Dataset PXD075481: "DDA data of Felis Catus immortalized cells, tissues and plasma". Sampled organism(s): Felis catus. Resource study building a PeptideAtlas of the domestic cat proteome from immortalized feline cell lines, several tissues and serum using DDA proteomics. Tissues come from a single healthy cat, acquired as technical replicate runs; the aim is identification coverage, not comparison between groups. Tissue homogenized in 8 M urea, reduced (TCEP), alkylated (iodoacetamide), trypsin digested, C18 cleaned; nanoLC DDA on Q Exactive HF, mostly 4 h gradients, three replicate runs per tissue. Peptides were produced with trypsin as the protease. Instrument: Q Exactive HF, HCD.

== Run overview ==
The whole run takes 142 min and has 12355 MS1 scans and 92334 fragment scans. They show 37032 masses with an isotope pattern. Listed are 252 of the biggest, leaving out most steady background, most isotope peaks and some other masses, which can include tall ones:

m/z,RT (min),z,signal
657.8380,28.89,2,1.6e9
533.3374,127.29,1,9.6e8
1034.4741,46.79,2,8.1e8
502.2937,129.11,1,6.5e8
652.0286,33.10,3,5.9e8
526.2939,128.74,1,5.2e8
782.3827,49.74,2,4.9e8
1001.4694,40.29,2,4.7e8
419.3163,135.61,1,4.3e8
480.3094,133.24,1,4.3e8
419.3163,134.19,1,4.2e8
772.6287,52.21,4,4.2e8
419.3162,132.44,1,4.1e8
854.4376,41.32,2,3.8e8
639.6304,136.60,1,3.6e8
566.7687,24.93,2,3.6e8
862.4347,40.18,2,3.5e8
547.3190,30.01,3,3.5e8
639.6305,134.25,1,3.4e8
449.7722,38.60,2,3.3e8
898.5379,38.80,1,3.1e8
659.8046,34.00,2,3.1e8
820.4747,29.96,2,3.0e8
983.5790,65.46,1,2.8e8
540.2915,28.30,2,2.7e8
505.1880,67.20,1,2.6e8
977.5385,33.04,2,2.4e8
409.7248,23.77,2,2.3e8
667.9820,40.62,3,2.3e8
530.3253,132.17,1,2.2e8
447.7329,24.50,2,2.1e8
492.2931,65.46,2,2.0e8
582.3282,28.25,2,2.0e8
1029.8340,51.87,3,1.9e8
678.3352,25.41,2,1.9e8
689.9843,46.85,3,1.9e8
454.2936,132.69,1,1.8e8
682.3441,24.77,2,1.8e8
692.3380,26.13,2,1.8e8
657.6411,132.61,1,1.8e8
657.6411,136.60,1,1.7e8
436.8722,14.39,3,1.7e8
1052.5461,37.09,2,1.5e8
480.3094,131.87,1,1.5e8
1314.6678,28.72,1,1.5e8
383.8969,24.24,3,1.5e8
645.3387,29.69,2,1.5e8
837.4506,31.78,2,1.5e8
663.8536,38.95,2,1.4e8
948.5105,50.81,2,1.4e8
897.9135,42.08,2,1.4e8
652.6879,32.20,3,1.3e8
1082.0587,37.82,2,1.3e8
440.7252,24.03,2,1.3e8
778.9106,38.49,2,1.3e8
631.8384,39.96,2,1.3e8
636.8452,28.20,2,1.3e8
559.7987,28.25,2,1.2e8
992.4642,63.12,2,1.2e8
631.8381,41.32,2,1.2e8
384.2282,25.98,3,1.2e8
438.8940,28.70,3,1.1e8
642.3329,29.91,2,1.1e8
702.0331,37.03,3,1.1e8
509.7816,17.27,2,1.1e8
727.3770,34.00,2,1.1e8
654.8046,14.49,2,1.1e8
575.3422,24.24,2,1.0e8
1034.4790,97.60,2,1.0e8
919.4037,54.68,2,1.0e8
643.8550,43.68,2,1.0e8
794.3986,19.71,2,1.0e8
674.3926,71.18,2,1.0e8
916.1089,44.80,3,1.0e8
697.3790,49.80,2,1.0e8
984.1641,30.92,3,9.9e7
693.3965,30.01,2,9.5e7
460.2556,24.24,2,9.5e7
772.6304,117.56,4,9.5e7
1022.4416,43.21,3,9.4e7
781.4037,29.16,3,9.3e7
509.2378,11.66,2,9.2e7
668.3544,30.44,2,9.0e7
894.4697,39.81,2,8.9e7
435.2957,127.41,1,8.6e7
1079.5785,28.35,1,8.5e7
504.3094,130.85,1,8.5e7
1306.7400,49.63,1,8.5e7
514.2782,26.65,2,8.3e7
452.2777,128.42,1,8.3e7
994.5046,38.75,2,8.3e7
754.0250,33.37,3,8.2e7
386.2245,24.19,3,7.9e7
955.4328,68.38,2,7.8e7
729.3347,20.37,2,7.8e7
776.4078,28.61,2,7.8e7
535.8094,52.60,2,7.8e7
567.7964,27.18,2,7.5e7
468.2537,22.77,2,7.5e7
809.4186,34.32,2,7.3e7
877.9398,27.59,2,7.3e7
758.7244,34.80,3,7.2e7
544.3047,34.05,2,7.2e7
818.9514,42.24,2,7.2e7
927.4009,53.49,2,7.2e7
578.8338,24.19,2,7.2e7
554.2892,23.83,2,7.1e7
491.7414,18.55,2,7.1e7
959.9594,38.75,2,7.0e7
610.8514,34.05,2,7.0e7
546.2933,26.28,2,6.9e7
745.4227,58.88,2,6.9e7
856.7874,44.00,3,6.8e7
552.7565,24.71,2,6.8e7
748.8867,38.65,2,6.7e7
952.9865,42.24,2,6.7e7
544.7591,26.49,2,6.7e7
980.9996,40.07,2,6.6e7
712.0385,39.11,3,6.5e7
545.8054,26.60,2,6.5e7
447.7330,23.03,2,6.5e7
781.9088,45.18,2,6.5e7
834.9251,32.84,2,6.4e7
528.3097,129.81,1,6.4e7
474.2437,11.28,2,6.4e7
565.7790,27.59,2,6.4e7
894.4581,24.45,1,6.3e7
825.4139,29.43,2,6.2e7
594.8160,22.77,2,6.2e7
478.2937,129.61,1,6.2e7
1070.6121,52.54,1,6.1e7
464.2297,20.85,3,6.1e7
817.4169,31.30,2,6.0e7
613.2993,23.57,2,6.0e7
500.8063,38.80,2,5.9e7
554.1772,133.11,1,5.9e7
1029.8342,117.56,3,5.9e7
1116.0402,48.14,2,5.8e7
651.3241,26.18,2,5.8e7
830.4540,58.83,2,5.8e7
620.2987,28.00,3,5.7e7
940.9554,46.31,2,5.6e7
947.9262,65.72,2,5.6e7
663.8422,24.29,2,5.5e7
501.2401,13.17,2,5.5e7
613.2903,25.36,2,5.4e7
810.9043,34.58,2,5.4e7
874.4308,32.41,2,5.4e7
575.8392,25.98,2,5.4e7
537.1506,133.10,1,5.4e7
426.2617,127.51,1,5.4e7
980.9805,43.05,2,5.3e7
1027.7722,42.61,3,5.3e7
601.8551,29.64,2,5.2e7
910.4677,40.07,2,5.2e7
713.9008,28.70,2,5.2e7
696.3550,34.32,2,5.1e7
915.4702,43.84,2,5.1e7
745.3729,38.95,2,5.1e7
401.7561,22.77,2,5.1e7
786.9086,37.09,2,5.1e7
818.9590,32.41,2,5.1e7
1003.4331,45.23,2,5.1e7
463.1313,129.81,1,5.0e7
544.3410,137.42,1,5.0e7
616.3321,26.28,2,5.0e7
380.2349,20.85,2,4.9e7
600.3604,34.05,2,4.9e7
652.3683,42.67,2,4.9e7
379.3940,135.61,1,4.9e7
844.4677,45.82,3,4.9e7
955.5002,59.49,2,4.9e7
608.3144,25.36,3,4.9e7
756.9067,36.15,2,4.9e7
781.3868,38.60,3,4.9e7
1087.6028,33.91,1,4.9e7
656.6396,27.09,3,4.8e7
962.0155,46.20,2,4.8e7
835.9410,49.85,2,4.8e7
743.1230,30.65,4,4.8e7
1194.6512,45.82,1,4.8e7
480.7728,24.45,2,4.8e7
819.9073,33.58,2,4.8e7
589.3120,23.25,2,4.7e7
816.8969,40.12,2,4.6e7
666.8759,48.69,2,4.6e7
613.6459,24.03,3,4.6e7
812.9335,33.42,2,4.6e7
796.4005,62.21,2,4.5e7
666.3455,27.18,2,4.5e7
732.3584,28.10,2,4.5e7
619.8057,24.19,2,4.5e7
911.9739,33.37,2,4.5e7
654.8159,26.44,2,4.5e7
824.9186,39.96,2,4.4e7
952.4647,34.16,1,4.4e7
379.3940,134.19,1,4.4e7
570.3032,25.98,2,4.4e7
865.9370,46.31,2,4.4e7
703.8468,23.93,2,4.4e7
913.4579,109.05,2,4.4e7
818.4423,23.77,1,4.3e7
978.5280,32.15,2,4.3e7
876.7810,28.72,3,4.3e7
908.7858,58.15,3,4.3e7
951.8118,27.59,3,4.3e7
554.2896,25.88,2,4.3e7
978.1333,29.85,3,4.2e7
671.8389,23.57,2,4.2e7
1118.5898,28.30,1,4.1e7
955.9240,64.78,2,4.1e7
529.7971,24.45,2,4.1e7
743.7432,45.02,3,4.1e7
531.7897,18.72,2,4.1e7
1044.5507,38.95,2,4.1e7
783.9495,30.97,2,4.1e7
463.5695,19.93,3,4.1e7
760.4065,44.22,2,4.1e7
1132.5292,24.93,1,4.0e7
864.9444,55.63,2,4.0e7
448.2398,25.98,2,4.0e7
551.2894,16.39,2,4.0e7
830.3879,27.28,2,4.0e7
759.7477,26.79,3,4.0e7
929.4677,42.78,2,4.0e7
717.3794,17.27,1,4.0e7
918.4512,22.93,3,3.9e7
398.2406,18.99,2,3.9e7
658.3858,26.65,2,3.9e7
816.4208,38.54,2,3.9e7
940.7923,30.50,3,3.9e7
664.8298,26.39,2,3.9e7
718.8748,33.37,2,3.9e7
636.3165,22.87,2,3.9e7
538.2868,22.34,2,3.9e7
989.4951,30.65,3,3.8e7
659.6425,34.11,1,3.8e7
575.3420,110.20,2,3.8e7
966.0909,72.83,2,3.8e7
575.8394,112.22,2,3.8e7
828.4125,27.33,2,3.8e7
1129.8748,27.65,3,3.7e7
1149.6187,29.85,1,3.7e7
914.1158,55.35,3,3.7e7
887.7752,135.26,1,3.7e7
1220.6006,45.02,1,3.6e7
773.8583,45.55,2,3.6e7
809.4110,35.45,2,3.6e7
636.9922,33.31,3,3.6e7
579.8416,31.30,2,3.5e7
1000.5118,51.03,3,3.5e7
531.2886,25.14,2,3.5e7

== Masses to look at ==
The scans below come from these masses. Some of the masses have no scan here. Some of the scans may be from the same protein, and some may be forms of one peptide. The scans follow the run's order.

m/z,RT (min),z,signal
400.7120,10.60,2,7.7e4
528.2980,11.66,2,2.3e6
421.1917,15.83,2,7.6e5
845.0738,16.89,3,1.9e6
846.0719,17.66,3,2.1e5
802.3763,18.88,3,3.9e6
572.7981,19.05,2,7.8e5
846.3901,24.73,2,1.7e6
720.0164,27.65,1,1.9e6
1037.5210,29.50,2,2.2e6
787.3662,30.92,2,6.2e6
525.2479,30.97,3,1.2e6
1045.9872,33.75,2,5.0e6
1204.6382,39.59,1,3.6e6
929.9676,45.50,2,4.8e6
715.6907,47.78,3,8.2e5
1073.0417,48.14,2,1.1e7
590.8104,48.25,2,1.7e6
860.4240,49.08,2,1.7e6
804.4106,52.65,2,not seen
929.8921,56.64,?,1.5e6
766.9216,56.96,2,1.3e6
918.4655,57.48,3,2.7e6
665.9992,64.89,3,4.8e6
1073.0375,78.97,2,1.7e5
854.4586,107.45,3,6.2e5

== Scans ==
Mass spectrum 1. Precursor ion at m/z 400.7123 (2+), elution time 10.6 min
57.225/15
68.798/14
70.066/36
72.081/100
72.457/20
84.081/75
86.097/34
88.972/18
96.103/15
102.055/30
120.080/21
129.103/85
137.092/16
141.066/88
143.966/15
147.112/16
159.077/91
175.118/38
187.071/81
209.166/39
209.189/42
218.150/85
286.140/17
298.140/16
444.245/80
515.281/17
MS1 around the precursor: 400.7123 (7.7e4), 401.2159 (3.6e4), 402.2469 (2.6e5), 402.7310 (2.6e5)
Possible identities:
1. GEVAPEAK (moderate, 80%)
Source protein: Galectin (LGALS1, A0ABI8A288), if the peptide is right
Peak labels: 147.112 is y1 +K, 218.150 is y2 +A, 444.245 is y4 +PE, 515.281 is y5 +A, 187.071 is b2 +GE, 286.140 is b3 +V, 129.103 is y1-H2O, 159.077 is a2, 298.140 is int APE, 70.066 is P immonium, 72.081 is V immonium, 84.081 is K-NH3 immonium, 102.055 is E immonium

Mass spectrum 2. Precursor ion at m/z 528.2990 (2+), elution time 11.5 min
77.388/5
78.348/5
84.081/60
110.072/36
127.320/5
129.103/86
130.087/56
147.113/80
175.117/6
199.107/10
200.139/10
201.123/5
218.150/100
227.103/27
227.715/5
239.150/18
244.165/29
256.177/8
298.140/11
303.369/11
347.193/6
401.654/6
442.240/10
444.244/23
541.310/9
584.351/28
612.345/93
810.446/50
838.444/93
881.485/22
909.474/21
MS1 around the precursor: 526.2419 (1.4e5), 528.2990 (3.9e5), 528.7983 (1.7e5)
Possible identities:
1. VRGEVAPEAK (very high, 99%)
Source protein: Galectin (LGALS1, A0ABI8A288)
Peak labels: 147.113 is y1 +K, 218.150 is y2 +A, 347.193 is y3 +E, 444.244 is y4 +P, 256.177 is b2 +VR, 442.240 is b4 +GE, 541.310 is b5 +V, 612.345 is b6 +A, 838.444 is b8 +PE, 909.474 is b9 +A, 129.103 is y1-H2O, 130.087 is y1-NH3, 200.139 is y2-H2O, 201.123 is y2-NH3, 239.150 is b2-NH3, 584.351 is a6, 810.446 is a8, 881.485 is a9, 199.107 is int PE-CO, 227.103 is int PE, 298.140 is int APE, 84.081 is K-NH3 immonium

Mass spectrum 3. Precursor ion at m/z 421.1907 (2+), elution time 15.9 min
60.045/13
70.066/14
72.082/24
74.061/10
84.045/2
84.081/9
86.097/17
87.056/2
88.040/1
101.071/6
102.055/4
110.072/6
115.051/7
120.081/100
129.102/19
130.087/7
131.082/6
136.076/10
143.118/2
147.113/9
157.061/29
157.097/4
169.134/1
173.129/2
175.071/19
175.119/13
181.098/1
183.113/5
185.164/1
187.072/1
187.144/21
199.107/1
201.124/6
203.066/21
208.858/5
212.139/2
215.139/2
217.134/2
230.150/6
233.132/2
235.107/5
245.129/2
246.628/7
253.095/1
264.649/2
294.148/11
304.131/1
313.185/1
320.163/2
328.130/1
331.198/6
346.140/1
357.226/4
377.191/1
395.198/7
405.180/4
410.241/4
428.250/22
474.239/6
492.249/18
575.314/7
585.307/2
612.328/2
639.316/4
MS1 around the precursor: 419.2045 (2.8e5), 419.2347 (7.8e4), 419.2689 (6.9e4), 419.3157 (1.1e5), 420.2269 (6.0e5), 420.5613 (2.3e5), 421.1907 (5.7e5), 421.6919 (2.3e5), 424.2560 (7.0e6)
Possible identities:
1. SDFPTM(ox)K (very high, 99%)
Source protein: Lactoylglutathione lyase (GLO1, A0ABI7ZTF7)
Peak labels: 147.113 is y1 +K, 294.148 is y2 +M(ox), 395.198 is y3 +T, 492.249 is y4 +P, 246.628 is y4++, 639.316 is y5 +F, 320.163 is y5++, 203.066 is b2 +SD, 129.102 is y1-H2O, 130.087 is y1-NH3, 230.150 is y2-CH4SO, 331.198 is y3-CH4SO, 428.250 is y4-CH4SO, 474.239 is y4-H2O, 60.045 is a1, 175.071 is a2, 181.098 is int PT-H2O, 199.107 is int PT, 217.134 is int FP-CO, 245.129 is int FP, 70.066 is P immonium, 74.061 is T immonium, 84.081 is K-NH3 immonium, 88.040 is D immonium, 120.081 is F immonium

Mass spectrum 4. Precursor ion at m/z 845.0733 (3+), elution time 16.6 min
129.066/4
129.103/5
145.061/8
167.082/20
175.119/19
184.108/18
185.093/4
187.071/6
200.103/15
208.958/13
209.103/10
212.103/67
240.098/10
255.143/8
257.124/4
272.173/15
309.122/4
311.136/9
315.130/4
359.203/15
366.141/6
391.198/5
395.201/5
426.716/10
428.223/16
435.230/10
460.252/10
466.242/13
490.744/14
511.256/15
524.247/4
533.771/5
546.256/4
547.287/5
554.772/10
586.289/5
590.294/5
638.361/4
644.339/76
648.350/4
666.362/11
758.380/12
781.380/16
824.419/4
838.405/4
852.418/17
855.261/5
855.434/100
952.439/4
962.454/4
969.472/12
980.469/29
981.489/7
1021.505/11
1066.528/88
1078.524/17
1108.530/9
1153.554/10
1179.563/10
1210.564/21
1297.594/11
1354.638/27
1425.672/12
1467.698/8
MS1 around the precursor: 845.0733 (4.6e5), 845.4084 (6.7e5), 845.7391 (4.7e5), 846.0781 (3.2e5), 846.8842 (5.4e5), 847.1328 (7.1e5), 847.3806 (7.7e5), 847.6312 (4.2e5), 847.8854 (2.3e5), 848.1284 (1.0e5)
Possible identities:
1. KEHASIDAQQAGSGSPNPNPSTSPR (very high, 99%)
Source protein: NAD-dependent protein deacetylase sirtuin-2 (SIRT2, A0ABI8A887)
Peak labels: 175.119 is y1 +R, 272.173 is y2 +P, 359.203 is y3 +S, 460.252 is y4 +T, 547.287 is y5 +S, 644.339 is y6 +P, 758.380 is y7 +N, 855.434 is y8 +P, 428.223 is y8++, 969.472 is y9 +N, 1066.528 is y10 +P, 533.771 is y10++, 1153.554 is y11 +S, 1210.564 is y12 +G, 1297.594 is y13 +S, 1354.638 is y14 +G, 1425.672 is y15 +A, 395.201 is b3 +KEH, 466.242 is b4 +A, 666.362 is b6 +SI, 781.380 is b7 +D, 391.198 is b7++, 852.418 is b8 +A, 426.716 is b8++, 980.469 is b9 +Q, 490.744 is b9++, 1108.530 is b10 +Q, 554.772 is b10++, 1179.563 is b11 +A, 590.294 is b11++, 1467.698 is b15, 255.143 is y2-NH3, 838.405 is y8-NH3, 952.439 is y9-NH3, 648.350 is b6-H2O, 962.454 is b9-H2O, 546.256 is b10-NH3++, 638.361 is a6, 129.066 is int AG, 145.061 is int GS, 167.082 is int SP-H2O, 184.108 is int PN-CO, 185.093 is int SP, 187.071 is int DA, 200.103 is int AQ, 209.103 is int HA, 212.103 is int PN, 257.124 is int QQ, 315.130 is int DAQ

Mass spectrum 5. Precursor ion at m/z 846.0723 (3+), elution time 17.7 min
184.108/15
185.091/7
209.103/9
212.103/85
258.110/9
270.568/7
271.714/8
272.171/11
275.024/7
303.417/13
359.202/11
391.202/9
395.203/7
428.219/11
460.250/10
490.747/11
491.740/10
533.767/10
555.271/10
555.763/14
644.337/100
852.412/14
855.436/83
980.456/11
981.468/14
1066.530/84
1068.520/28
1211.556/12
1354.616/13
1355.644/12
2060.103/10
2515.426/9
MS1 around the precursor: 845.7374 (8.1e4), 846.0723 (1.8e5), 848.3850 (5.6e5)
Possible identities:
1. KEHASIDAQ(deam)QAGSGSPNPNPSTSPR isolated at M+2 (low, 45%)
2. KEHASIDAQQAGSGSPNPNPSTSPR isolated at M+3 (very low, 30%)
3. KEHASIDAQQ(deam)AGSGSPNPNPSTSPR isolated at M+2 (very low, 15%)
Source protein: NAD-dependent protein deacetylase sirtuin-2 (SIRT2, A0ABI8A887)
Peak labels, assuming the first: 272.171 is y2 +PR, 359.202 is y3 +S, 460.250 is y4 +T, 644.337 is y6 +PS, 855.436 is y8 +PN, 428.219 is y8++, 1066.530 is y10 +PN, 533.767 is y10++, 1354.616 is y14, 395.203 is b3 +KEH, 391.202 is b7++, 852.412 is b8 +A, 981.468 is b9 +Q(deam), 555.271 is b10++ +Q, 184.108 is int PN-CO, 185.091 is int SP, 209.103 is int HA, 212.103 is int PN, 258.110 is int Q(deam)Q

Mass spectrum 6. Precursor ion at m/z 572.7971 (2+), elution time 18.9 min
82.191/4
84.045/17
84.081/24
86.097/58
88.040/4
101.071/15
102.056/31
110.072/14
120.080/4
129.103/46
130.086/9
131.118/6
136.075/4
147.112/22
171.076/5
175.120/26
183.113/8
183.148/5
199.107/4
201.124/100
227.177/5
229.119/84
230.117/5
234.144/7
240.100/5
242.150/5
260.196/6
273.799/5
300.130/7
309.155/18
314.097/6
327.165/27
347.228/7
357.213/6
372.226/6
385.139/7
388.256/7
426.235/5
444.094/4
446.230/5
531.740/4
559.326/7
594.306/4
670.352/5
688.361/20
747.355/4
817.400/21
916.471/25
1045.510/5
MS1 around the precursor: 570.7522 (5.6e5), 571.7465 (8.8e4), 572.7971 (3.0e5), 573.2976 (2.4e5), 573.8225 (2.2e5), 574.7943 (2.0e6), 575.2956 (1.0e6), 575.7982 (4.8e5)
Possible identities:
1. VEVEENGQLK (very high, 99%)
Source protein: J domain-containing protein (DNAJB6, A0ABI7VRL3)
Peak labels: 147.112 is y1 +K, 260.196 is y2 +L, 388.256 is y3 +Q, 559.326 is y5 +NG, 688.361 is y6 +E, 817.400 is y7 +E, 916.471 is y8 +V, 1045.510 is y9 +E, 229.119 is b2 +VE, 129.103 is y1-H2O, 130.086 is y1-NH3, 670.352 is y6-H2O, 201.124 is a2, 242.150 is int QL, 300.130 is int NGQ, 84.045 is E-H2O immonium, 84.081 is K-NH3 immonium, 86.097 is L/I immonium, 101.071 is Q immonium, 102.056 is E immonium

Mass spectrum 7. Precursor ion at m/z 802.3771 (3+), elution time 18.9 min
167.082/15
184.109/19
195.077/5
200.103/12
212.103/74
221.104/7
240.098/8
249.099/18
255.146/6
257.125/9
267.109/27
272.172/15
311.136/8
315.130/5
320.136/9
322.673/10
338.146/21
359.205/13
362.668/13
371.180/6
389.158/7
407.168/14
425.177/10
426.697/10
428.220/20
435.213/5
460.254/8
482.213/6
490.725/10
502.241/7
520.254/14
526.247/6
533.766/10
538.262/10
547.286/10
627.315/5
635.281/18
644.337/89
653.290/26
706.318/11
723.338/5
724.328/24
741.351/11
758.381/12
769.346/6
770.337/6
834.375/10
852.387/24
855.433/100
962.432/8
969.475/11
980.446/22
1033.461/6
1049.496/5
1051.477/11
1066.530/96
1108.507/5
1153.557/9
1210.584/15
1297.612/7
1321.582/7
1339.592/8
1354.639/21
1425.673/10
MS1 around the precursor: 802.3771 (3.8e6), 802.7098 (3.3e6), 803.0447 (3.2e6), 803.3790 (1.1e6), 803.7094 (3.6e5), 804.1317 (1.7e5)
Relative to scan 4, the neutral mass is about 128.09 Da lighter. Shared peaks include scan 4's y9, y10, y10++, y11, y12, y13, y14 and y15. Shifted by that mass: that scan's b3 to 267.109 (b2 here), b4 to 338.146 (b3 here), b6 to 538.262 (b5 here), b7 to 653.290 (b6 here), b8 to 724.328 (b7 here).
Possible identities:
1. EHASIDAQQAGSGSPNPNPSTSPR (very high, 99%)
Source protein: NAD-dependent protein deacetylase sirtuin-2 (SIRT2, A0ABI8A887)
Peak labels: 272.172 is y2 +PR, 359.205 is y3 +S, 460.254 is y4 +T, 547.286 is y5 +S, 644.337 is y6 +P, 322.673 is y6++, 758.381 is y7 +N, 855.433 is y8 +P, 428.220 is y8++, 969.475 is y9 +N, 1066.530 is y10 +P, 533.766 is y10++, 1153.557 is y11 +S, 1210.584 is y12 +G, 1297.612 is y13 +S, 1354.639 is y14 +G, 1425.673 is y15 +A, 267.109 is b2 +EH, 338.146 is b3 +A, 425.177 is b4 +S, 538.262 is b5 +I, 653.290 is b6 +D, 724.328 is b7 +A, 362.668 is b7++, 852.387 is b8 +Q, 426.697 is b8++, 980.446 is b9 +Q, 490.725 is b9++, 1051.477 is b10 +A, 526.247 is b10++, 1108.507 is b11 +G, 1339.592 is b14 +SGS, 255.146 is y2-NH3, 627.315 is y6-NH3, 741.351 is y7-NH3, 371.180 is y7-NH3++, 1049.496 is y10-NH3, 249.099 is b2-H2O, 320.136 is b3-H2O, 407.168 is b4-H2O, 520.254 is b5-H2O, 635.281 is b6-H2O, 706.318 is b7-H2O, 834.375 is b8-H2O, 962.432 is b9-H2O, 482.213 is b9-NH3++, 1321.582 is b14-H2O, 184.109 is int PN-CO, 200.103 is int AQ, 212.103 is int PN, 257.125 is int QQ, 315.130 is int DAQ

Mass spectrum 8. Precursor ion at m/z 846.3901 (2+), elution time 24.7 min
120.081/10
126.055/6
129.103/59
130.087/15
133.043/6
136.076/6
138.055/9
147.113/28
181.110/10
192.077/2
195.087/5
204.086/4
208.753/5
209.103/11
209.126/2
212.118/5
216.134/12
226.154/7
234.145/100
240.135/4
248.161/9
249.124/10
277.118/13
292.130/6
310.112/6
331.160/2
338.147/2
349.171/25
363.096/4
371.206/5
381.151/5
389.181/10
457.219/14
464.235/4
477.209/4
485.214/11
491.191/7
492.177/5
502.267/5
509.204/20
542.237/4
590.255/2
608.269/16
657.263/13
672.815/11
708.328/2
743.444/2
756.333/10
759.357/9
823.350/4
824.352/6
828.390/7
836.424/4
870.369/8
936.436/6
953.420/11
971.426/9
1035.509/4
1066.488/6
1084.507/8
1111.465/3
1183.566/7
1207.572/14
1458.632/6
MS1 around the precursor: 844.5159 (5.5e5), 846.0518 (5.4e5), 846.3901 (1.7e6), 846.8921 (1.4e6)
Possible identities:
1. FEAHGDVNTIVC(cam)N(deam)SK (very high, 99%)
Source protein: Galectin (LGALS1, A0ABI8A288)
Peak labels: 147.113 is y1 +K, 234.145 is y2 +S, 349.171 is y3 +N(deam), 509.204 is y4 +C(cam), 608.269 is y5 +V, 936.436 is y8 +NTI, 1035.509 is y9 +V, 1207.572 is y11 +GD, 672.815 is y12++ +H, 708.328 is y13++ +A, 277.118 is b2 +FE, 485.214 is b4 +AH, 542.237 is b5 +G, 657.263 is b6 +D, 756.333 is b7 +V, 870.369 is b8 +N, 971.426 is b9 +T, 1084.507 is b10 +I, 1183.566 is b11 +V, 1458.632 is b13 +C(cam)N(deam), 129.103 is y1-H2O, 130.087 is y1-NH3, 216.134 is y2-H2O, 331.160 is y3-H2O, 491.191 is y4-H2O, 492.177 is y4-NH3, 590.255 is y5-H2O, 953.420 is b9-H2O, 477.209 is b9-H2O++, 1066.488 is b10-H2O, 249.124 is a2, 457.219 is a4, 181.110 is int AH-CO, 195.087 is int HG, 209.103 is int AH, 310.112 is int HGD, 338.147 is int EAH, 363.096 is int C(cam)N(deam)S, 381.151 is int AHGD, 120.081 is F immonium, 133.043 is C(cam) immonium

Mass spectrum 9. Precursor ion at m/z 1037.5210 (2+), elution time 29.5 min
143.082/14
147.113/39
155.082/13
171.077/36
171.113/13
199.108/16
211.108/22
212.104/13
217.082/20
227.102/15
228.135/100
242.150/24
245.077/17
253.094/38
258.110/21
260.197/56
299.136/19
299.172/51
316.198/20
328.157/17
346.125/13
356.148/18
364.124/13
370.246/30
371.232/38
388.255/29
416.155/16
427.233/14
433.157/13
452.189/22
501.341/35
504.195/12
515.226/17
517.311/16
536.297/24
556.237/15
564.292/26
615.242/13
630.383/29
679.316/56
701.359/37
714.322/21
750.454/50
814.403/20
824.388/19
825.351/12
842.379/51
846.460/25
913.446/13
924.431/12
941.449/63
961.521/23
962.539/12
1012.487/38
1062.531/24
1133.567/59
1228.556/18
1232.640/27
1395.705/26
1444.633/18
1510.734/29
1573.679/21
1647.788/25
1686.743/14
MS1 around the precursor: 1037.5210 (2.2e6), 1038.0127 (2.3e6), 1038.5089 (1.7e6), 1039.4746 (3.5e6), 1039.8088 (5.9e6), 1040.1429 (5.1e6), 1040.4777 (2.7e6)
Possible identities:
1. VQAQHDYVATDTDELQLK (very high, 99%)
Source protein: Bridging integrator 1 (BIN1, A0ABI7YY02)
Peak labels: 147.113 is y1 +K, 260.197 is y2 +L, 388.255 is y3 +Q, 501.341 is y4 +L, 630.383 is y5 +E, 846.460 is y7 +TD, 1062.531 is y9 +TD, 1133.567 is y10 +A, 1232.640 is y11 +V, 1395.705 is y12 +Y, 1510.734 is y13 +D, 1647.788 is y14 +H, 824.388 is y14++, 228.135 is b2 +VQ, 299.172 is b3 +A, 427.233 is b4 +Q, 564.292 is b5 +H, 679.316 is b6 +D, 842.379 is b7 +Y, 941.449 is b8 +V, 1012.487 is b9 +A, 1228.556 is b11 +TD, 1444.633 is b13 +TD, 1573.679 is b14 +E, 370.246 is y3-H2O, 371.232 is y3-NH3, 211.108 is b2-NH3, 825.351 is b7-NH3, 924.431 is b8-NH3, 536.297 is a5, 171.113 is int VA, 217.082 is int TD, 242.150 is int LQ, 245.077 is int DE, 253.094 is int HD, 346.125 is int TDE, 416.155 is int HDY, 433.157 is int TDTD, 452.189 is int AQHD, 515.226 is int HDYV

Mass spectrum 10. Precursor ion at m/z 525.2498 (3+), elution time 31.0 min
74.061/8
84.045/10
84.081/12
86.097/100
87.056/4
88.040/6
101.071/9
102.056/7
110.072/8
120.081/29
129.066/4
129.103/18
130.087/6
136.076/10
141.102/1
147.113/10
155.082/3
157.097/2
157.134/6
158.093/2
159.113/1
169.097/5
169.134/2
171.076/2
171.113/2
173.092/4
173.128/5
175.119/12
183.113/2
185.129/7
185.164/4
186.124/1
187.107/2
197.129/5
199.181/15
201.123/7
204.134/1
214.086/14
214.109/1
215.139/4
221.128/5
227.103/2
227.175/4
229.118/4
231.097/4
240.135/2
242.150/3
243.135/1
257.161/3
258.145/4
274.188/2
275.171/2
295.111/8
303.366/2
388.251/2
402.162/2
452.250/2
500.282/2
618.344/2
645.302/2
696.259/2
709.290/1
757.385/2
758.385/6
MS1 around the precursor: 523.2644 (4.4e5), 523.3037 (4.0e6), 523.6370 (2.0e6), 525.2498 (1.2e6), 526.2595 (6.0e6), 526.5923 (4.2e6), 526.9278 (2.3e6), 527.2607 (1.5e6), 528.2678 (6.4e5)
Possible identities:
1. FM(ox)ATNDLM(ox)TELQK (very high, 98%)
Source protein: TATA-binding protein interacting (TIP20) domain-containing protein (CAND1, A0ABI7XIP5)
Peak labels: 147.113 is y1 +K, 74.061 is y1++, 275.171 is y2 +Q, 388.251 is y3 +L, 618.344 is y5 +TE, 295.111 is b2 +FM(ox), 696.259 is b6, 129.103 is y1-H2O, 130.087 is y1-NH3, 257.161 is y2-H2O, 258.145 is y2-NH3, 155.082 is int AT-H2O, 173.092 is int AT, 201.123 is int DL-CO, 215.139 is int EL-CO, 229.118 is int DL, 231.097 is int TE, 242.150 is int LQ, 243.135 is int EL, 402.162 is int ATND, 84.045 is E-H2O immonium, 84.081 is K-NH3 immonium, 86.097 is L/I immonium, 87.056 is N immonium, 88.040 is D immonium, 101.071 is Q immonium, 102.056 is E immonium, 120.081 is F immonium

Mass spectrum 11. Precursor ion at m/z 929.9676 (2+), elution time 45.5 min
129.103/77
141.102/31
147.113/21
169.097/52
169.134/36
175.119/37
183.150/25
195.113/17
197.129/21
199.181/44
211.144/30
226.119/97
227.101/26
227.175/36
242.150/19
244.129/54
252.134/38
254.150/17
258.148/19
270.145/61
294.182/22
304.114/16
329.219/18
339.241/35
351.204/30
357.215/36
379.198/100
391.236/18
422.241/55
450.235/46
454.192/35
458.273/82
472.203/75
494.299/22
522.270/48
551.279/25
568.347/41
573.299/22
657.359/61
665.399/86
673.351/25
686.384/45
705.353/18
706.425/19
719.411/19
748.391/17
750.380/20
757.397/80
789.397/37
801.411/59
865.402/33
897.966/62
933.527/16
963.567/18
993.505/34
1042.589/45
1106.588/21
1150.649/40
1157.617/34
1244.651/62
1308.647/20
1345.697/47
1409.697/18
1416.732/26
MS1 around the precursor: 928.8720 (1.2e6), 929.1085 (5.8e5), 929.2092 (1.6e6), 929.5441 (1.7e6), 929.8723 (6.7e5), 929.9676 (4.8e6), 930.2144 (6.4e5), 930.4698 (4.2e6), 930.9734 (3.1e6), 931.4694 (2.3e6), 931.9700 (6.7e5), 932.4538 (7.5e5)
Possible identities:
1. (pyro)-QGLPATSDIKDIDSLM(ox)R (very high, 99%)
Source protein: Phospholipid-transporting ATPase (ATP8A1, A0ABI7YZ71)
Peak labels: 175.119 is y1 +R, 522.270 is y4 +SLM(ox), 750.380 is y6 +ID, 865.402 is y7 +D, 993.505 is y8 +K, 1106.588 is y9 +I, 1308.647 is y11 +SD, 1409.697 is y12 +T, 705.353 is y12++, 789.397 is y14++ +PA, 379.198 is b4, 450.235 is b5 +A, 551.279 is b6 +T, 458.273 is y4-CH4SO, 573.299 is y5-CH4SO, 686.384 is y6-CH4SO, 801.411 is y7-CH4SO, 1042.589 is y9-CH4SO, 1157.617 is y10-CH4SO, 1244.651 is y11-CH4SO, 1345.697 is y12-CH4SO, 673.351 is y12-CH4SO++, 1416.732 is y13-CH4SO, 757.397 is y14-CH4SO++, 254.150 is a3, 351.204 is a4, 422.241 is a5, 897.966 is p-CH4SO++

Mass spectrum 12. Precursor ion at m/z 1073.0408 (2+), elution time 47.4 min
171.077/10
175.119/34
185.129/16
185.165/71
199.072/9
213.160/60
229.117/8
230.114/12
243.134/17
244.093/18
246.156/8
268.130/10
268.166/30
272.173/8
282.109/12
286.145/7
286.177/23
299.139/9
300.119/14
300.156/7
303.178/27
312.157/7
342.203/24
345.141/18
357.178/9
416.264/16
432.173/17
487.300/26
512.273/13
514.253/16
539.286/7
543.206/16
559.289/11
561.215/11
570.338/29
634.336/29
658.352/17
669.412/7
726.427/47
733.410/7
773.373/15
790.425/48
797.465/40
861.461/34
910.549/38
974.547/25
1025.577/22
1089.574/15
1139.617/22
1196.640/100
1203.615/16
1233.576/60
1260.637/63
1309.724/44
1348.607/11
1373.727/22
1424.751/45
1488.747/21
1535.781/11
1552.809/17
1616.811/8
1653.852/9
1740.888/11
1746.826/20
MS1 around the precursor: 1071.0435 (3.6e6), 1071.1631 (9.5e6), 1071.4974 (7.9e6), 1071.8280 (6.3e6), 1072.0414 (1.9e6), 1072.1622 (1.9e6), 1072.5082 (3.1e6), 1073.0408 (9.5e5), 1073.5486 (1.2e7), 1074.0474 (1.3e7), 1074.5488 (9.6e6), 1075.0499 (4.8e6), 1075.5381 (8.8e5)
Possible identities:
1. LATLPSTLDPAEYDVSPEAR (very high, 99%)
Source protein: NADH dehydrogenase [ubiquinone] 1 beta subcomplex subunit 4 (NDUFB4, A0ABI7YHT9)
Peak labels: 175.119 is y1 +R, 246.156 is y2 +A, 559.289 is y5 +SPE, 658.352 is y6 +V, 773.373 is y7 +D, 1233.576 is y11, 1348.607 is y12 +D, 1746.826 is y16, 185.129 is b2 +LA, 286.177 is b3 +T, 268.166 is b3-H2O
Likely interfering peptide: VIESTQDLGNDLAGVM(ox)ALQR (2+), giving 213.160 is b2, 303.178 is y2, 342.203 is b3, 416.264 is y3, 487.300 is y4, 634.336 is y5, 790.425 is y7, 861.461 is y8, 974.547 is y9, 1089.574 is y10, 1203.615 is y11, 1260.637 is y12, 1373.727 is y13, 1488.747 is y14, 1616.811 is y15

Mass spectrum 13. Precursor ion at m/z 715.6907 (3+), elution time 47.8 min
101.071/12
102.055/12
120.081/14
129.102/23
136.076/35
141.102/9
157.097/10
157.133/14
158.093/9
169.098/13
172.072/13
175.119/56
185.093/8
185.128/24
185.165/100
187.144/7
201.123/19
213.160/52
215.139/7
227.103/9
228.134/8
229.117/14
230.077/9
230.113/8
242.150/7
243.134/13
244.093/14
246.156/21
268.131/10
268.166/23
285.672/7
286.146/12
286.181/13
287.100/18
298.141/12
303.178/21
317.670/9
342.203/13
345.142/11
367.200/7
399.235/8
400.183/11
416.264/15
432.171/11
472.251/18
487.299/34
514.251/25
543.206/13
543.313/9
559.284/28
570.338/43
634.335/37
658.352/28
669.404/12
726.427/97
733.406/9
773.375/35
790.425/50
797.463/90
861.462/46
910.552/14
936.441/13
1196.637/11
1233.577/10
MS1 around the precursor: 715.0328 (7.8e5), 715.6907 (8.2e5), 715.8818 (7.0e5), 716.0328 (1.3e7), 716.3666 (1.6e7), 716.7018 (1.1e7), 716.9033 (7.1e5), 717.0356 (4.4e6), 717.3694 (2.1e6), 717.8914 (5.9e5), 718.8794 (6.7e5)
Same neutral mass as scan 12, in a different charge state and at about the same time. Recurring here: that scan's b2, y1, y2, y5, y6, y7 and y11.
Possible identities:
1. LATLPSTLDPAEYDVSPEAR (very high, 99%)
Source protein: NADH dehydrogenase [ubiquinone] 1 beta subcomplex subunit 4 (NDUFB4, A0ABI7YHT9)
Peak labels: 175.119 is y1 +R, 246.156 is y2 +A, 472.251 is y4 +PE, 559.284 is y5 +S, 658.352 is y6 +V, 773.375 is y7 +D, 936.441 is y8 +Y, 1233.577 is y11 +PAE, 185.128 is b2 +LA, 158.093 is y1-NH3, 268.166 is b3-H2O, 157.133 is a2, 298.141 is int PAE, 514.251 is int PSTLD, 102.055 is E immonium, 136.076 is Y immonium
Likely interfering peptide: VIESTQDLGNDLAGVM(ox)ALQR (3+), giving 213.160 is b2, 303.178 is y2, 342.203 is b3, 416.264 is y3, 487.299 is y4, 634.335 is y5, 733.406 is y6, 790.425 is y7, 861.462 is y8

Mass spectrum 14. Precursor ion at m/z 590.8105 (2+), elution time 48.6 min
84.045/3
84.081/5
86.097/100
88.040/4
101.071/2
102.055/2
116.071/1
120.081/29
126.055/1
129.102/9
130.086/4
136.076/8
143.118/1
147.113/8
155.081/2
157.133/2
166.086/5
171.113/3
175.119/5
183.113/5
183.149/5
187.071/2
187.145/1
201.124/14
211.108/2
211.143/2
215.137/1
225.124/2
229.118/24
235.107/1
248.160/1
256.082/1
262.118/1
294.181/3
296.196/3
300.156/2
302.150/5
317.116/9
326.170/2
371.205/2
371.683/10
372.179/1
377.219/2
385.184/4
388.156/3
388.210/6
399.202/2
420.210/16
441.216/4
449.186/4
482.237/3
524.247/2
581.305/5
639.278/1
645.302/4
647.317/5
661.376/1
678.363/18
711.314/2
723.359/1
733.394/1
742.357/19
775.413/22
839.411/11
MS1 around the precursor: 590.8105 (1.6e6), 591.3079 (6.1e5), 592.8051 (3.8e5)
Possible identities:
1. LDLPPGFM(ox)FK (very high, 99%)
Source protein: Bridging integrator 1 (BIN1, A0ABI7YY02)
Peak labels: 147.113 is y1 +K, 294.181 is y2 +F, 441.216 is y3 +M(ox), 645.302 is y5 +GF, 742.357 is y6 +P, 371.683 is y6++, 839.411 is y7 +P, 420.210 is y7++, 229.118 is b2 +LD, 129.102 is y1-H2O, 130.086 is y1-NH3, 377.219 is y3-CH4SO, 581.305 is y5-CH4SO, 678.363 is y6-CH4SO, 775.413 is y7-CH4SO, 388.210 is y7-CH4SO++, 211.108 is b2-H2O, 201.124 is a2, 155.081 is int PG, 183.149 is int LP-CO, 211.143 is int LP, 302.150 is int PGF, 326.170 is int DLP, 399.202 is int PPGF, 449.186 is int PGFM(ox), 84.081 is K-NH3 immonium, 86.097 is L/I immonium, 88.040 is D immonium, 120.081 is F immonium

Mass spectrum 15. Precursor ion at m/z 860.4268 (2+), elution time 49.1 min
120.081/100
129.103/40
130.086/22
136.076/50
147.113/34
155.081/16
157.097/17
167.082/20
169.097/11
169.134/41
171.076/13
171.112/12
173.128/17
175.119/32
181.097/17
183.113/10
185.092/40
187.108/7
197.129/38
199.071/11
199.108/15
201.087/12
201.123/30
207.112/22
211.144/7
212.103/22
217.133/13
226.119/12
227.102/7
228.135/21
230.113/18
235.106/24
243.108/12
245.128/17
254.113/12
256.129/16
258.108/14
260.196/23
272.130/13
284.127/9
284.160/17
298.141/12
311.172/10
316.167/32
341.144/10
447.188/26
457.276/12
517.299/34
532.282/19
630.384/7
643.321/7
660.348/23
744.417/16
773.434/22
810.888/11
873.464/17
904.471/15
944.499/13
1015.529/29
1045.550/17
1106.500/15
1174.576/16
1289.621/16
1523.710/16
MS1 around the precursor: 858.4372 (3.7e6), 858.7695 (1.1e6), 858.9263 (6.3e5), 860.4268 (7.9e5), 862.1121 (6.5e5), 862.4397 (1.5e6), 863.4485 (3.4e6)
Possible identities:
1. VPSFDETAENIGAELK (very high, 99%)
Source protein: Proton-coupled zinc antiporter SLC30A9, mitochondrial (SLC30A9, A0ABI7YAA4)
Peak labels: 147.113 is y1 +K, 260.196 is y2 +L, 517.299 is y5 +GAE, 630.384 is y6 +I, 744.417 is y7 +N, 873.464 is y8 +E, 944.499 is y9 +A, 1045.550 is y10 +T, 1174.576 is y11 +E, 1289.621 is y12 +D, 1523.710 is y14 +SF, 810.888 is y15++ +P, 197.129 is b2 +VP, 284.160 is b3 +S, 129.103 is y1-H2O, 130.086 is y1-NH3, 169.134 is a2, 258.108 is int GAE, 447.188 is int PSFD, 120.081 is F immonium

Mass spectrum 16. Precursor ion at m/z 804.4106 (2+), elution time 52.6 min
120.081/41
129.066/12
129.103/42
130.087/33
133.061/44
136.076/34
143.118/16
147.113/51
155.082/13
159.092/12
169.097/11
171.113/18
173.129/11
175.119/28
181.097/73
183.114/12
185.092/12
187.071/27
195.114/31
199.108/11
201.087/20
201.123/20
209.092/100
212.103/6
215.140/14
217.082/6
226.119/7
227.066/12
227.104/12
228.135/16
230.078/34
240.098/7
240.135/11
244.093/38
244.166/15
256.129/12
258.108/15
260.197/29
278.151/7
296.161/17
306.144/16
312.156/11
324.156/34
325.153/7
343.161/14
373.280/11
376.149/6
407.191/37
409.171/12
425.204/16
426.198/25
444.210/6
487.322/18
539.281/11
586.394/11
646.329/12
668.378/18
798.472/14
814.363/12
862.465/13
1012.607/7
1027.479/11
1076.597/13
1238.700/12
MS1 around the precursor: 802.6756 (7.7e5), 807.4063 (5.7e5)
Possible identities:
1. (pyro)-QPPPETIM(ox)EVNLLK (very high, 99%)
Source protein: Discs large MAGUK scaffold protein 3 (DLG3, A0ABI7WUB1)
Peak labels: 147.113 is y1 +K, 260.197 is y2 +L, 373.280 is y3 +L, 487.322 is y4 +N, 586.394 is y5 +V, 862.465 is y7 +M(ox)E, 1076.597 is y9 +TI, 209.092 is b2 +(pyro)-QP, 306.144 is b3 +P, 129.103 is y1-H2O, 130.087 is y1-NH3, 798.472 is y7-CH4SO, 1012.607 is y9-CH4SO, 1238.700 is y11-CH4SO, 181.097 is a2, 278.151 is a3, 324.156 is int PPE, 343.161 is int EVN, 425.204 is int PPET

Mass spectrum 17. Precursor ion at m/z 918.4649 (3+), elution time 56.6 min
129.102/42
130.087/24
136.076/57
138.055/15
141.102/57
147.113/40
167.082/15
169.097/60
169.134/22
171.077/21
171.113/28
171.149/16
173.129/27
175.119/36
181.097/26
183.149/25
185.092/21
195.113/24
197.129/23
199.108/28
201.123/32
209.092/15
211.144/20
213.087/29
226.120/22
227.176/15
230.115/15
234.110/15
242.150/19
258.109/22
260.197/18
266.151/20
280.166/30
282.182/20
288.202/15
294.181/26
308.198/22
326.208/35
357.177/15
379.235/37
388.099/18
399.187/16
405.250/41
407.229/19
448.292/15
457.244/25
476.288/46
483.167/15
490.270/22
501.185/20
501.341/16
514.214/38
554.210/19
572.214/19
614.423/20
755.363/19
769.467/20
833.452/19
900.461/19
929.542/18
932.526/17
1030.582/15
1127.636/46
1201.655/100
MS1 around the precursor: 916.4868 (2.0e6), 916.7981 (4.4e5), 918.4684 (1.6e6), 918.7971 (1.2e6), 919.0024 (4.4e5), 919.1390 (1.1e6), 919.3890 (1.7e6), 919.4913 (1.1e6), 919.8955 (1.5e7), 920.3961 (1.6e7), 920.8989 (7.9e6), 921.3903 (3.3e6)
Possible identities:
1. APPPLPPVYSM(ox)ETETPTAEDIQLLK (very high, 99%)
Source protein: Serine/threonine-protein phosphatase 2A 56 kDa regulatory subunit (PPP2R5D, A0ABI8AGV4)
Peak labels: 147.113 is y1 +K, 260.197 is y2 +L, 501.341 is y4 +QL, 614.423 is y5 +I, 1030.582 is y9, 1127.636 is y10 +P, 169.097 is b2 +AP, 266.151 is b3 +P, 476.288 is b5 +PL, 769.467 is b8 +PPV, 932.526 is b9 +Y, 129.102 is y1-H2O, 130.087 is y1-NH3, 141.102 is a2, 448.292 is a5, 294.181 is int PPV, 308.198 is int PPL, 357.177 is int DIQ, 399.187 is int PTAE, 405.250 is int PPPL, 457.244 is int PPVY, 514.214 is int PTAED, 136.076 is Y immonium

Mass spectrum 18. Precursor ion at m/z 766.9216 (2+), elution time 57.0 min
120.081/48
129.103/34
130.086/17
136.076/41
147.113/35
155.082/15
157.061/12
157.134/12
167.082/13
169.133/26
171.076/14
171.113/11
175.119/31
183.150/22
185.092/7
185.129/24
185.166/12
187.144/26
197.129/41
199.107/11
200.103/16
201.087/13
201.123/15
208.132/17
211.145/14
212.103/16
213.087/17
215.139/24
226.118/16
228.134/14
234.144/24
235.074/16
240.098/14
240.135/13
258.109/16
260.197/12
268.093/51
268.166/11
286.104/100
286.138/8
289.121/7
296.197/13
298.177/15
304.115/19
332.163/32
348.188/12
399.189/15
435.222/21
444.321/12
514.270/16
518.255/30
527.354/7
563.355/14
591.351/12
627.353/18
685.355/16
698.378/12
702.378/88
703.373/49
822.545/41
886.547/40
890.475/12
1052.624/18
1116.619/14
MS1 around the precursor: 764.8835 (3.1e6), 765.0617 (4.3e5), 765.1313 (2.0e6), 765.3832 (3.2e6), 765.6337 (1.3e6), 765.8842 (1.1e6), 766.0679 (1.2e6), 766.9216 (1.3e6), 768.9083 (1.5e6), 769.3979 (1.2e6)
Possible identities:
1. DSTLTEPVVM(ox)ALLK (very high, 99%)
Source protein: a variant or close relative of Serine/threonine-protein phosphatase 2A 56 kDa regulatory subunit (PPP2R5D, A0ABI8AGV4)
Peak labels: 147.113 is y1 +K, 260.197 is y2 +L, 444.321 is y4 +AL, 591.351 is y5 +M(ox), 886.547 is y8 +PVV, 1116.619 is y10 +TE, 304.115 is b3 +DST, 518.255 is b5 +LT, 129.103 is y1-H2O, 130.086 is y1-NH3, 527.354 is y5-CH4SO, 822.545 is y8-CH4SO, 286.104 is b3-H2O, 399.189 is b4-H2O, 296.197 is int PVV, 332.163 is int M(ox)AL, 514.270 is int PVVM(ox)A, 627.353 is int PVVM(ox)AL

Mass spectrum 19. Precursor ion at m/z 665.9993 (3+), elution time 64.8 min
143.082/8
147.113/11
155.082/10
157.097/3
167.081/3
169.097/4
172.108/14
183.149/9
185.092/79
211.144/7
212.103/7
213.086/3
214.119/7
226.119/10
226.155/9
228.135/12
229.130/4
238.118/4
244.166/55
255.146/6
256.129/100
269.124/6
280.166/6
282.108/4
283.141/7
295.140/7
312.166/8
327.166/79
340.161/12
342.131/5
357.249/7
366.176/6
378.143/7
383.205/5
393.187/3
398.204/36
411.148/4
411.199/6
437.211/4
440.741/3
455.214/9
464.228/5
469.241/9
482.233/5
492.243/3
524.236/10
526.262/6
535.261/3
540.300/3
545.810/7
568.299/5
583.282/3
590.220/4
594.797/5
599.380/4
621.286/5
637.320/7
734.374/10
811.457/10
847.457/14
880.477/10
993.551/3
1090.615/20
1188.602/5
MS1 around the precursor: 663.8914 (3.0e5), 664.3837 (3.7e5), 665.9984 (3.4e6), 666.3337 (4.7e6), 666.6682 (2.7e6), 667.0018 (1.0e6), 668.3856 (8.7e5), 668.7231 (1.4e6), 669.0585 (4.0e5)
Possible identities: no confident match

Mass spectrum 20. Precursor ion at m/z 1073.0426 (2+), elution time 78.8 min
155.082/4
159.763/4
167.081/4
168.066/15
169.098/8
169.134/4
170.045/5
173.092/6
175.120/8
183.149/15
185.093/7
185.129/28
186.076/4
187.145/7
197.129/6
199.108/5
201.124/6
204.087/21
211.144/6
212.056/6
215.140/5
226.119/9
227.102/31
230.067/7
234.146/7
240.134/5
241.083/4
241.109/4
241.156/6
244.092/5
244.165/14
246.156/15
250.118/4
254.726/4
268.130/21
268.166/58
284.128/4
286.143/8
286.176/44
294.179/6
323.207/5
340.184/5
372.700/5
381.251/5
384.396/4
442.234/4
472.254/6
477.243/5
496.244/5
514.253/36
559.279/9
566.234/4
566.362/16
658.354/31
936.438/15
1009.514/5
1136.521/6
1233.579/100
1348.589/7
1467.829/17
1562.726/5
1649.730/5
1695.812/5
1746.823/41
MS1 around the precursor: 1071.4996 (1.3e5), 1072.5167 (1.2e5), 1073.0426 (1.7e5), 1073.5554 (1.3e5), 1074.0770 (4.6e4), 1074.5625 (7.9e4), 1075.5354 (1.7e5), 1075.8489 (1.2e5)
Same precursor as scan 12, but 31 min later. Shared peaks include scan 12's b3, y1, y2, y5, y6, y11, y12 and y16.
Possible identities:
1. LATLPSTLDPAEYDVSPEAR (very high, 99%)
Source protein: NADH dehydrogenase [ubiquinone] 1 beta subcomplex subunit 4 (NDUFB4, A0ABI7YHT9)
Peak labels: 175.120 is y1 +R, 246.156 is y2 +A, 472.254 is y4 +PE, 559.279 is y5 +S, 658.354 is y6 +V, 936.438 is y8 +YD, 1136.521 is y10 +AE, 1233.579 is y11 +P, 1348.589 is y12 +D, 1562.726 is y14 +TL, 1746.823 is y16 +PS, 185.129 is b2 +LA, 286.176 is b3 +T, 268.166 is b3-H2O, 381.251 is b4-H2O, 155.082 is int AT-H2O, 167.081 is int PS-H2O, 169.098 is int PA, 173.092 is int AT, 183.149 is int LP-CO, 185.093 is int PS, 187.145 is int TL-CO, 197.129 is int TL-H2O, 199.108 is int PE-CO, 211.144 is int LP, 215.140 is int TL, 227.102 is int PE, 514.253 is int PSTLD

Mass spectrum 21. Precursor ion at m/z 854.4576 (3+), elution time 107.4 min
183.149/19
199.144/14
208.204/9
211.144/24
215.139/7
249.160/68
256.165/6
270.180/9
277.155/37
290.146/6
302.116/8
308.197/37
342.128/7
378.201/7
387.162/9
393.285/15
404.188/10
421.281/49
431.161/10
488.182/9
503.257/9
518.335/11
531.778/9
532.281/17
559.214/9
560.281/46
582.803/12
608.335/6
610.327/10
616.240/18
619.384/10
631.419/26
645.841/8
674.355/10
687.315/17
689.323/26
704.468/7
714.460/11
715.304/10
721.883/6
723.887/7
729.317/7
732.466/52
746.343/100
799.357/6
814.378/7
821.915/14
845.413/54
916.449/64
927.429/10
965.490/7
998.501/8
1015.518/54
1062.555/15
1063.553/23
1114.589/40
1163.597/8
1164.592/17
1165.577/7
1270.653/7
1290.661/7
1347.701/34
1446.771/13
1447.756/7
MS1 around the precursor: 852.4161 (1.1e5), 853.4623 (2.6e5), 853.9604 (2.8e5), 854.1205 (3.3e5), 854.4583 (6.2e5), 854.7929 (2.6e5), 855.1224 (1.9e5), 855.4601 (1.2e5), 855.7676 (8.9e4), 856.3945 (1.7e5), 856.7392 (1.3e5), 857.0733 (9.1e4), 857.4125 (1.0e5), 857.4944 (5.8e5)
Possible identities:
1. LPPLPLTP(ox)GMEGAGVVVAVGEGVNDR isolated at M+1 (moderate, 75%)
2. LPPLPLTPGM(ox)EGAGVVVAVGEGVNDR isolated at M+1 (very low, 25%)
Source protein: Enoyl reductase (ER) domain-containing protein (VAT1, A0ABI7WPM1)
Peak labels, assuming the first: 290.146 is y2 +DR, 404.188 is y3 +N, 503.257 is y4 +V, 560.281 is y5 +G, 689.323 is y6 +E, 746.343 is y7 +G, 845.413 is y8 +V, 916.449 is y9 +A, 1015.518 is y10 +V, 1114.589 is y11 +V, 211.144 is b2 +LP, 308.197 is b3 +P, 421.281 is b4 +L, 518.335 is b5 +P, 631.419 is b6 +L, 732.466 is b7 +T, 1347.701 is b14, 1446.771 is b15 +V, 387.162 is y3-NH3, 729.317 is y7-NH3, 998.501 is y10-NH3, 714.460 is b7-H2O, 183.149 is a2, 393.285 is a4, 704.468 is a7, 199.144 is int VV, 215.139 is int LT, 256.165 is int GVV, 270.180 is int VVA, 302.116 is int P(ox)GM, 431.161 is int P(ox)GME, 488.182 is int P(ox)GMEG, 619.384 is int PPLPLT

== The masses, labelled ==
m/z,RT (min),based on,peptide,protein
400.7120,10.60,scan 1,GEVAPEAK (uncertain),"LGALS1, if the peptide is right"
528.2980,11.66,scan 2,VRGEVAPEAK,LGALS1
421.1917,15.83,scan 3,SDFPTM(ox)K,GLO1
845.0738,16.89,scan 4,KEHASIDAQQAGSGSPNPNPSTSPR,SIRT2
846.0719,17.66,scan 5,KEHASIDAQ(deam)QAGSGSPNPNPSTSPR isolated at M+2 (uncertain),SIRT2
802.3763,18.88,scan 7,EHASIDAQQAGSGSPNPNPSTSPR,SIRT2
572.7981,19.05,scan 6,VEVEENGQLK,DNAJB6
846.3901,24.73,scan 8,FEAHGDVNTIVC(cam)N(deam)SK,LGALS1
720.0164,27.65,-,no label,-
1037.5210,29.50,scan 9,VQAQHDYVATDTDELQLK,BIN1
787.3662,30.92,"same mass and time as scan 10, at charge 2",FM(ox)ATNDLM(ox)TELQK,CAND1
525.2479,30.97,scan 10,FM(ox)ATNDLM(ox)TELQK,CAND1
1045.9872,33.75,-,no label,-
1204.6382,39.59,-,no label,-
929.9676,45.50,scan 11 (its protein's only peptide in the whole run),(pyro)-QGLPATSDIKDIDSLM(ox)R,ATP8A1 (rests on one peptide)
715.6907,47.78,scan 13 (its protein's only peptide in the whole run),LATLPSTLDPAEYDVSPEAR,NDUFB4 (rests on one peptide)
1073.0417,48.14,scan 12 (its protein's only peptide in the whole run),LATLPSTLDPAEYDVSPEAR,NDUFB4 (rests on one peptide)
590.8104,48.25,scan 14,LDLPPGFM(ox)FK,BIN1
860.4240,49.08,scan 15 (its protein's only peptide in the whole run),VPSFDETAENIGAELK,SLC30A9 (rests on one peptide)
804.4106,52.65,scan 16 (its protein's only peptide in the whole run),(pyro)-QPPPETIM(ox)EVNLLK,DLG3 (rests on one peptide)
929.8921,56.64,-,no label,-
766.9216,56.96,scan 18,DSTLTEPVVM(ox)ALLK,a variant or close relative of PPP2R5D
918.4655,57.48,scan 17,APPPLPPVYSM(ox)ETETPTAEDIQLLK,PPP2R5D
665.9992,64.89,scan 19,no label,-
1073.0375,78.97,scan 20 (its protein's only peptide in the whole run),LATLPSTLDPAEYDVSPEAR,NDUFB4 (rests on one peptide)
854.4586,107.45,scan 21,LPPLPLTP(ox)GMEGAGVVVAVGEGVNDR isolated at M+1 (site uncertain),VAT1

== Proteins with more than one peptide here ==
- Scans 2 and 8: 2 peptides of Galectin (LGALS1, A0ABI8A288). These scans cover residues 43-52 and 73-87 of its 158 residues. Scan 1 may belong here too.
- Scans 4, 5 and 7: 2 peptides of NAD-dependent protein deacetylase sirtuin-2 (SIRT2, A0ABI8A887). These scans cover residues 391-415 of its 434 residues.
- Scans 9 and 14: 2 peptides of Bridging integrator 1 (BIN1, A0ABI7YY02). These scans cover residues 530-557 of its 608 residues.
- Scans 17 and 18: 2 peptides of Serine/threonine-protein phosphatase 2A 56 kDa regulatory subunit (PPP2R5D, A0ABI8AGV4) or of its close relatives.